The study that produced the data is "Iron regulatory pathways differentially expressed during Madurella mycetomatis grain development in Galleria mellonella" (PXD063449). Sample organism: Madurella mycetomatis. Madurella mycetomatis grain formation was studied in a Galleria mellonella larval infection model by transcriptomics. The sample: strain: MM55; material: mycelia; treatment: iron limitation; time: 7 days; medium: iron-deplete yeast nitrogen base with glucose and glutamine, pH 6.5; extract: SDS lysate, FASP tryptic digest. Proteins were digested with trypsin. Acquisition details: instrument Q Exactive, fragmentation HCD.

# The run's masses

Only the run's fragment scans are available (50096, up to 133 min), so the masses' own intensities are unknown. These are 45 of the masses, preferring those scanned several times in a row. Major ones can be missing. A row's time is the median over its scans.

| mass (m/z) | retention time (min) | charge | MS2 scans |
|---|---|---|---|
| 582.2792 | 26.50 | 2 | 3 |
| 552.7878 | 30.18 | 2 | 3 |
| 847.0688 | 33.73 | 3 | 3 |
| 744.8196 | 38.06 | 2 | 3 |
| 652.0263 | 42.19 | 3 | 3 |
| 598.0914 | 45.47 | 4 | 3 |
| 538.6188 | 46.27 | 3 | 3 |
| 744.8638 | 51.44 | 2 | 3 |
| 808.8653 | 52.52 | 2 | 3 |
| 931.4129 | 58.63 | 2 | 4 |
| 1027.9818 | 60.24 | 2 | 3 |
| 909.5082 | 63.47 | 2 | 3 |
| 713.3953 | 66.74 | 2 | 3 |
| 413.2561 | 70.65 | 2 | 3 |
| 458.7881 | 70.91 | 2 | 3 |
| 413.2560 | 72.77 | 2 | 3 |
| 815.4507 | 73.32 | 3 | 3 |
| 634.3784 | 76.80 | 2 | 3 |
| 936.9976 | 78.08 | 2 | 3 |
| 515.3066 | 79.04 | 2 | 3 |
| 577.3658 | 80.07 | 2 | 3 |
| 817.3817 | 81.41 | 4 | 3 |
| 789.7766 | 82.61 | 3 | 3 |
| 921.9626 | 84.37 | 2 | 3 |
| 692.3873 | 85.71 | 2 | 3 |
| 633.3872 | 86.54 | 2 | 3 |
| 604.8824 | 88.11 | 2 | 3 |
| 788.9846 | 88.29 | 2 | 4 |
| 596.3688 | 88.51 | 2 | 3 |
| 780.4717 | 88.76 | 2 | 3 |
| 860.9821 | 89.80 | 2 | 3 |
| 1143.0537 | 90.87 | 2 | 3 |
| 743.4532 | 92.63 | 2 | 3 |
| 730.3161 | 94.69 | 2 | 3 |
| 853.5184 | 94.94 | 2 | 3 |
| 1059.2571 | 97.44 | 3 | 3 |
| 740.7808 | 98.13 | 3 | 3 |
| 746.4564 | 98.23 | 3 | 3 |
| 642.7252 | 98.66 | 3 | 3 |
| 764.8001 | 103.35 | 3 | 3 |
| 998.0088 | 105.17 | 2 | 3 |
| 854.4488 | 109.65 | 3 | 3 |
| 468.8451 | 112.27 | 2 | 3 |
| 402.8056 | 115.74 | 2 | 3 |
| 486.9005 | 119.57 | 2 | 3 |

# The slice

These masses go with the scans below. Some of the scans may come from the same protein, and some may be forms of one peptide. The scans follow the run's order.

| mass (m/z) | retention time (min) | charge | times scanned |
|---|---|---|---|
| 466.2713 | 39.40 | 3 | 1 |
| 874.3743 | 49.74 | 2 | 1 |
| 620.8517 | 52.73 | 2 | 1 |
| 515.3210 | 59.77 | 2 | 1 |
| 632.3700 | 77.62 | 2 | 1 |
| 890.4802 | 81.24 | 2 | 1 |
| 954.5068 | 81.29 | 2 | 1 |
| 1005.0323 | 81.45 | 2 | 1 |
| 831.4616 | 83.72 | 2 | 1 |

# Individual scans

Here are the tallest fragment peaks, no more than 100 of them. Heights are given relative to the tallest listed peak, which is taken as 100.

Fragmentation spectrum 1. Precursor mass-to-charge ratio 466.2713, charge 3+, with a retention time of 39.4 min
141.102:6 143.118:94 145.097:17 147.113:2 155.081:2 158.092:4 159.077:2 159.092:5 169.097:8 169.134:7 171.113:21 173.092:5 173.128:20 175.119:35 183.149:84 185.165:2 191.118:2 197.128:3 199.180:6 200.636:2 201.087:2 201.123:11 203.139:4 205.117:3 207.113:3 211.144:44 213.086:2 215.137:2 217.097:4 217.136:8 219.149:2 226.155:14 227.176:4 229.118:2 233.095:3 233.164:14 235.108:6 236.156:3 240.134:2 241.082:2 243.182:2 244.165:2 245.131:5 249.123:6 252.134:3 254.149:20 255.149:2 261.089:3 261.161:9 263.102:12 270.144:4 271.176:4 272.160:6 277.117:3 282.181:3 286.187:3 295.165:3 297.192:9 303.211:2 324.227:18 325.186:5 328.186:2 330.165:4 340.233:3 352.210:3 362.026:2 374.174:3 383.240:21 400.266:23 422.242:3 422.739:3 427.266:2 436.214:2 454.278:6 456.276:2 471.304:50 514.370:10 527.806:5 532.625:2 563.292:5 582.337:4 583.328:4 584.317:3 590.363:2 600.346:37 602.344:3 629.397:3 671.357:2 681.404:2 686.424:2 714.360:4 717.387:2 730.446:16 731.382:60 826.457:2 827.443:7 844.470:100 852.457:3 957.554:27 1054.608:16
Labelled peaks: 175.119: y1 +R | 303.211: y2 +K | 400.266: y3 +P | 200.636: y3++ | 471.304: y4 +A | 236.156: y4++ | 600.346: y5 +E | 731.382: y6 +M | 844.470: y7 +L | 422.739: y7++ | 957.554: y8 +I | 1054.608: y9 +P | 527.806: y9++ | 171.113: b2 +GI | 272.160: b3 +T | 158.092: y1-NH3 | 286.187: y2-NH3 | 383.240: y3-NH3 | 454.278: y4-NH3 | 582.337: y5-H2O | 714.360: y6-NH3 | 826.457: y7-H2O | 827.443: y7-NH3 | 254.149: b3-H2O | 325.186: b4-H2O | 422.242: b5-H2O | 143.118: a2 | 244.165: a3 | 141.102: internal-AP-CO | 145.097: internal-TA-CO | 155.081: internal-TA-H2O | 169.097: internal-AP | 173.092: internal-TA | 183.149: internal-PI-CO | 197.128: internal-IT-H2O | 199.180: internal-IL-CO | 201.087: internal-EA | 211.144: internal-PI | 215.137: internal-IT | 217.136: internal-LM-CO | 226.155: internal-PK | 227.176: internal-IL | 233.095: internal-ME-CO | 245.131: internal-LM | 252.134: internal-TAP-H2O | 261.089: internal-ME | 270.144: internal-TAP | 282.181: internal-API | 297.192: internal-APK | 324.227: internal-PIL | 374.174: internal-LME
Interpretation: GITAPILMEAPKR, very strong, 99%
Source protein: Putative mitochondrial 2-oxodicarboxylate carrier (MMYC01_207535, A0A175VXQ0)

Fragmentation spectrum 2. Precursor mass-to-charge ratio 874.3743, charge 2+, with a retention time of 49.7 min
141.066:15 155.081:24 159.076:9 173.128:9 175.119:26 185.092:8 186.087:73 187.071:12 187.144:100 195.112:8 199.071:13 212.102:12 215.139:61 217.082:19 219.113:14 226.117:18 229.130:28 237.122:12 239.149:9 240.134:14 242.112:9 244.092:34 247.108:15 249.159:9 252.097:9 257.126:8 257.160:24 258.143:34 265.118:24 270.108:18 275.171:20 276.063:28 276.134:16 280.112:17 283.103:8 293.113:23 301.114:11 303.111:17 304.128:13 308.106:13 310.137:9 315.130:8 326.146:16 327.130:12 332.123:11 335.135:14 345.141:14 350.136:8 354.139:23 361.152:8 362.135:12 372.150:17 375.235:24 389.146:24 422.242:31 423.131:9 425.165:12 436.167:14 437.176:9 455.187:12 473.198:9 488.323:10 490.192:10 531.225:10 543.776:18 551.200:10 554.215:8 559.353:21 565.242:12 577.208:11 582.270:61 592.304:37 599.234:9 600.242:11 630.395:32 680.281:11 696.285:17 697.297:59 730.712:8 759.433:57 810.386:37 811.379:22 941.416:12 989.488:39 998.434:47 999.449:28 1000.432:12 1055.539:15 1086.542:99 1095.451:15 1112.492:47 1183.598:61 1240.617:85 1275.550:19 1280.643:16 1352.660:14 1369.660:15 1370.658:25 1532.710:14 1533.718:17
Labelled peaks: 275.171: y2 +QK | 422.242: y3 +F | 582.270: y4 +C[Carbamidomethyl] | 697.297: y5 +D | 810.386: y6 +L | 941.416: y7 +M | 998.434: y8 +G | 1112.492: y9 +N | 1275.550: y10 +Y | 186.087: b3 +GAG | 257.126: b4 +A | 372.150: b5 +D | 473.198: b6 +T | 257.160: y2-H2O | 258.143: y2-NH3 | 565.242: y4-NH3 | 680.281: y5-NH3 | 1095.451: y9-NH3 | 354.139: b5-H2O | 455.187: b6-H2O | 229.130: a4 | 244.092: internal-GAD | 303.111: internal-NGM | 315.130: internal-AGAD | 335.135: internal-YNG | 345.141: internal-GADT | 389.146: internal-LDC[Carbamidomethyl] | 423.131: internal-DC[Carbamidomethyl]F | 436.167: internal-C[Carbamidomethyl]FQ
Interpretation: GAGADTYNGMLDC[Carbamidomethyl]FQK, very strong, 99%
Source protein: Putative mitochondrial 2-oxodicarboxylate carrier (MMYC01_207535, A0A175VXQ0)

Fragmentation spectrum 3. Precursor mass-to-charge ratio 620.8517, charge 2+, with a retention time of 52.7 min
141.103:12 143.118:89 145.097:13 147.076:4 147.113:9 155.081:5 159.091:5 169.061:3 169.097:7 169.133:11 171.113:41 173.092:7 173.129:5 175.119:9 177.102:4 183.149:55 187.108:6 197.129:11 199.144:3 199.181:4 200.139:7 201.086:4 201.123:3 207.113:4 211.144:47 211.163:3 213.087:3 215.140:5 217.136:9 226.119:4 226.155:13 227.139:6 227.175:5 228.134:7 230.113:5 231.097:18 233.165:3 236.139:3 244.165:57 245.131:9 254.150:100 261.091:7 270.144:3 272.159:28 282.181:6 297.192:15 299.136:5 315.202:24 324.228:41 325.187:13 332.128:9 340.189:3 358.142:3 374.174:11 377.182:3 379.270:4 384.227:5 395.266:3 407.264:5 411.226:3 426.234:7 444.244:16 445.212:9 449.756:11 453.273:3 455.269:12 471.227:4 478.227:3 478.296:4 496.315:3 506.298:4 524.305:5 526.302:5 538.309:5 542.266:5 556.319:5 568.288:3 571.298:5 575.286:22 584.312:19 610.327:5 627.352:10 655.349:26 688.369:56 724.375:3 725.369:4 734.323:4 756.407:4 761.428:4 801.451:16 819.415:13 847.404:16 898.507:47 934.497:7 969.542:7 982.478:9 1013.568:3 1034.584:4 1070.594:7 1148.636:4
Relative to scan 1, the neutral mass is about 156.10 Da lighter. Recurring here: scan 1's b2 and b3. Shifted by that mass: scan 1's y2 to 147.113 (y1 here), y3 to 244.165 (y2 here), y4 to 315.202 (y3 here), y5 to 444.244 (y4 here), y6 to 575.286 (y5 here).
Labelled peaks: 147.113: y1 +K | 244.165: y2 +P | 315.202: y3 +A | 444.244: y4 +E | 575.286: y5 +M | 688.369: y6 +L | 801.451: y7 +I | 898.507: y8 +P | 449.756: y8++ | 969.542: y9 +A | 1070.594: y10 +T | 171.113: b2 +GI | 272.159: b3 +T | 226.155: y2-H2O | 227.139: y2-NH3 | 297.192: y3-H2O | 426.234: y4-H2O | 254.150: b3-H2O | 325.187: b4-H2O | 143.118: a2 | 141.103: internal-AP-CO | 145.097: internal-TA-CO | 155.081: internal-TA-H2O | 169.097: internal-AP | 173.092: internal-TA | 183.149: internal-PI-CO | 197.129: internal-IT-H2O | 199.181: internal-IL-CO | 201.086: internal-EA | 211.144: internal-PI | 215.140: internal-IT | 217.136: internal-LM-CO | 227.175: internal-IL | 245.131: internal-LM | 261.091: internal-ME | 270.144: internal-TAP | 282.181: internal-API | 324.228: internal-PIL | 332.128: internal-MEA | 374.174: internal-LME | 395.266: internal-APIL | 445.212: internal-LMEA | 455.269: internal-PILM | 584.312: internal-PILME | 655.349: internal-PILMEA
Interpretation: GITAPILMEAPK, very strong, 99%
Source protein: Putative mitochondrial 2-oxodicarboxylate carrier (MMYC01_207535, A0A175VXQ0)

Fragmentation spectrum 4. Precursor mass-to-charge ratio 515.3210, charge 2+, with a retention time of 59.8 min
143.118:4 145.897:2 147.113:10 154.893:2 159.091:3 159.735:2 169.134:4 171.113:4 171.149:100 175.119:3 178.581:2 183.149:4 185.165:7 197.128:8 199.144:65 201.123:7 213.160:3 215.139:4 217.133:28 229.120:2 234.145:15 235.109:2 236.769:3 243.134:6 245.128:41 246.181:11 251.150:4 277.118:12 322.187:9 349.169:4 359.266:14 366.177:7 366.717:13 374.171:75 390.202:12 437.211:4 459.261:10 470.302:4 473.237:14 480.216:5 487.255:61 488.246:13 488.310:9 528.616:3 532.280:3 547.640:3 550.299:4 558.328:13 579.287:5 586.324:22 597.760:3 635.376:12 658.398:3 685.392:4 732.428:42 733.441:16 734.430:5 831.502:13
Labelled peaks: 147.113: y1 +K | 246.181: y2 +V | 359.266: y3 +L | 488.310: y4 +E | 635.376: y5 +F | 732.428: y6 +P | 366.717: y6++ | 831.502: y7 +V | 199.144: b2 +VV | 470.302: y4-H2O | 171.149: a2 | 374.171: internal-PFE | 390.202: internal-FEL | 473.237: internal-VPFE | 487.255: internal-PFEL | 586.324: internal-PFELV
Interpretation: VVVPFELVK, very strong, 99%
Source protein: Putative mitochondrial 2-oxodicarboxylate carrier (MMYC01_207535, A0A175VXQ0)

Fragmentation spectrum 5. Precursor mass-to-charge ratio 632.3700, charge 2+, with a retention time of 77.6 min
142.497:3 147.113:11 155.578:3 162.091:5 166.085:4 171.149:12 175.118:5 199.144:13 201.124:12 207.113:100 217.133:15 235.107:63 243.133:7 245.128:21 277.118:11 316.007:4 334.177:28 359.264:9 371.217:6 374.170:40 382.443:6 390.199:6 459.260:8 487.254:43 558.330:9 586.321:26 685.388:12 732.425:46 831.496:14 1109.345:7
Compared with scan 4, this peptide measures about 234.10 Da heavier. The peaks in common include that scan's y1, y3, y6 and y7.
Labelled peaks: 147.113: y1 +K | 359.264: y3 +LV | 732.425: y6 +PFE | 831.496: y7 +V | 235.107: b2 +SF | 334.177: b3 +V | 207.113: a2 | 171.149: internal-VV-CO | 199.144: internal-VV | 217.133: internal-PF-CO | 243.133: internal-EL | 245.128: internal-PF | 277.118: internal-FE | 374.170: internal-PFE | 390.199: internal-FEL | 487.254: internal-PFEL | 586.321: internal-PFELV
Interpretation: SFVVVPFELVK, very strong, 99%
Source protein: Putative mitochondrial 2-oxodicarboxylate carrier (MMYC01_207535, A0A175VXQ0)

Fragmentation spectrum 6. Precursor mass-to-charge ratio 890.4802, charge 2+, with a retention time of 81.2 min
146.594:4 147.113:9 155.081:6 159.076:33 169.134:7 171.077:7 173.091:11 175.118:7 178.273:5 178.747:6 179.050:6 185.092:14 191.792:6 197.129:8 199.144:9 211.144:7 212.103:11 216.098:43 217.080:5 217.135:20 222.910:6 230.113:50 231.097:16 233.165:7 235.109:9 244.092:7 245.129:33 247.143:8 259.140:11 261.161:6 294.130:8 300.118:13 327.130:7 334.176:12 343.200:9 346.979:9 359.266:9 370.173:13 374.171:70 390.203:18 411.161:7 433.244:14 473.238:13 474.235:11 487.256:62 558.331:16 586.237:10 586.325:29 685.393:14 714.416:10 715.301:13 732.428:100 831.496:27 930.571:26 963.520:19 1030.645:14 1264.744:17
Relative to scan 5, the neutral mass is about 516.22 Da heavier. The peaks in common include that scan's y1, y3, y6 and y7.
Labelled peaks: 147.113: y1 +K | 359.266: y3 +LV | 732.428: y6 +PFE | 831.496: y7 +V | 930.571: y8 +V | 159.076: b2 +SA | 216.098: b3 +G | 714.416: y6-H2O | 370.173: b5-H2O | 586.237: b7-H2O | 212.103: internal-GAT-H2O | 230.113: internal-GAT | 334.176: internal-SFV | 374.171: internal-PFE | 390.203: internal-FEL | 433.244: internal-SFVV | 473.238: internal-VPFE | 487.256: internal-PFEL | 586.325: internal-PFELV
Interpretation: SAGATESFVVVPFELVK, strong, 90%
Source protein: Putative mitochondrial 2-oxodicarboxylate carrier (MMYC01_207535, A0A175VXQ0)

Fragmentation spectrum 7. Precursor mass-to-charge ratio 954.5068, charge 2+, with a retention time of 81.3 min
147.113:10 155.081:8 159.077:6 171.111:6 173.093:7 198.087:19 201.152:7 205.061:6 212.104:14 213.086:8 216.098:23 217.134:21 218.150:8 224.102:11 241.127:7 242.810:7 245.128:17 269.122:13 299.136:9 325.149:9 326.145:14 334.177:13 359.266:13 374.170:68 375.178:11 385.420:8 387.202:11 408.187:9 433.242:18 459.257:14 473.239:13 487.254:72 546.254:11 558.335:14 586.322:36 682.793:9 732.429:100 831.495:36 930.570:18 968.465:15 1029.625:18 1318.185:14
Relative to scan 6, the neutral mass is about 128.05 Da heavier. The peaks in common include scan 6's y1, y3, y6, y7 and y8.
Labelled peaks: 147.113: y1 +K | 359.266: y3 +LV | 732.429: y6 +PFE | 831.495: y7 +V | 930.570: y8 +V | 1029.625: y9 +V | 216.098: b3 +GAS | 198.087: b3-H2O | 269.122: b4-H2O | 326.145: b5-H2O | 334.177: internal-SFV | 374.170: internal-PFE | 433.242: internal-SFVV | 473.239: internal-VPFE | 487.254: internal-PFEL | 586.322: internal-PFELV
Interpretation: GASAGATESFVVVPFELVK, strong, 90%
Source protein: Putative mitochondrial 2-oxodicarboxylate carrier (MMYC01_207535, A0A175VXQ0)

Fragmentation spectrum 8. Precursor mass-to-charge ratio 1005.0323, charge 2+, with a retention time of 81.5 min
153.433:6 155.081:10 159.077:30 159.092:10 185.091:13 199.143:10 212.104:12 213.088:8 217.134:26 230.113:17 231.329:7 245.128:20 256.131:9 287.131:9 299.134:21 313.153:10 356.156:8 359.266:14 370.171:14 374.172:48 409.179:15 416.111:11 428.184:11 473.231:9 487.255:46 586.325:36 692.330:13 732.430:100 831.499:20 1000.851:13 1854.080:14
Relative to scan 7, this peptide measures about 101.05 Da heavier. The peaks in common include scan 7's y3, y6 and y7.
Labelled peaks: 359.266: y3 +LVK | 732.430: y6 +PFE | 831.499: y7 +V | 159.077: b2 +TG | 230.113: b3 +A | 212.104: b3-H2O | 299.134: b4-H2O | 370.171: b5-H2O | 374.172: internal-PFE | 487.255: internal-PFEL | 586.325: internal-PFELV
Interpretation: TGASAGATESFVVVPFELVK, strong, 90%
Source protein: Putative mitochondrial 2-oxodicarboxylate carrier (MMYC01_207535, A0A175VXQ0)

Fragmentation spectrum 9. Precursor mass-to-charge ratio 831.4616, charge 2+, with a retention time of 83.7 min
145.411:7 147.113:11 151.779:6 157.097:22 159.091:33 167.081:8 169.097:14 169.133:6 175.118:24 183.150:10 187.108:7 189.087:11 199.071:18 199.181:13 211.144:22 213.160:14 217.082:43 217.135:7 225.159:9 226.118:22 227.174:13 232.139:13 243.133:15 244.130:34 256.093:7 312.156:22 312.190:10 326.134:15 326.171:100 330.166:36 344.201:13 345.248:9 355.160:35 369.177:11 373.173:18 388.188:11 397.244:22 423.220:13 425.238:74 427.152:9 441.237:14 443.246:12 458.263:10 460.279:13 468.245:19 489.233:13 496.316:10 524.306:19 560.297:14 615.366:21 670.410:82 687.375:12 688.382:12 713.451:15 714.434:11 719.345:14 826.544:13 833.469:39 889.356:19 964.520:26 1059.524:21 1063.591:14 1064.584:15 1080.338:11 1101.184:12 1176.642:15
Labelled peaks: 147.113: y1 +K | 345.248: y3 +VV | 460.279: y4 +D | 670.410: y6 +PL | 833.469: y7 +Y | 964.520: y8 +M | 1063.591: y9 +V | 157.097: b2 +GV | 244.130: b3 +S | 373.173: b4 +E | 443.246: y4-NH3 | 226.118: b3-H2O | 355.160: b4-H2O | 468.245: b5-H2O | 312.156: internal-SEI-H2O | 326.171: internal-PLD | 330.166: internal-SEI | 344.201: internal-LVM | 425.238: internal-PLDV | 489.233: internal-YPLD | 524.306: internal-PLDVV
Interpretation: GVSEILVMYPLDVVK, very strong, 99%
Source protein: Putative mitochondrial 2-oxodicarboxylate carrier (MMYC01_207535, A0A175VXQ0)

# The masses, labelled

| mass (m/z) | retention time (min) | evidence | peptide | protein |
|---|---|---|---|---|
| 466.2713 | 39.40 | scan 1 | GITAPILMEAPKR | Putative mitochondrial 2-oxodicarboxylate carrier (A0A175VXQ0) |
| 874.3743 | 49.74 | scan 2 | GAGADTYNGMLDC[Carbamidomethyl]FQK | Putative mitochondrial 2-oxodicarboxylate carrier (A0A175VXQ0) |
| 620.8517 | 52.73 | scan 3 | GITAPILMEAPK | Putative mitochondrial 2-oxodicarboxylate carrier (A0A175VXQ0) |
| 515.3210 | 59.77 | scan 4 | VVVPFELVK | Putative mitochondrial 2-oxodicarboxylate carrier (A0A175VXQ0) |
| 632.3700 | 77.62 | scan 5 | SFVVVPFELVK | Putative mitochondrial 2-oxodicarboxylate carrier (A0A175VXQ0) |
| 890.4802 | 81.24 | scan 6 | SAGATESFVVVPFELVK | Putative mitochondrial 2-oxodicarboxylate carrier (A0A175VXQ0) |
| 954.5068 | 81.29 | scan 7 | GASAGATESFVVVPFELVK | Putative mitochondrial 2-oxodicarboxylate carrier (A0A175VXQ0) |
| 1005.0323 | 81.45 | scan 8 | TGASAGATESFVVVPFELVK | Putative mitochondrial 2-oxodicarboxylate carrier (A0A175VXQ0) |
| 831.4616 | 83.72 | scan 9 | GVSEILVMYPLDVVK | Putative mitochondrial 2-oxodicarboxylate carrier (A0A175VXQ0) |

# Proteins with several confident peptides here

- Scans 1, 2, 3, 4, 5, 6, 7, 8 and 9: 9 peptides of Putative mitochondrial 2-oxodicarboxylate carrier (MMYC01_207535, A0A175VXQ0). These scans cover residues 21-35, 45-60, 73-85 and 116-135 of its 302 residues.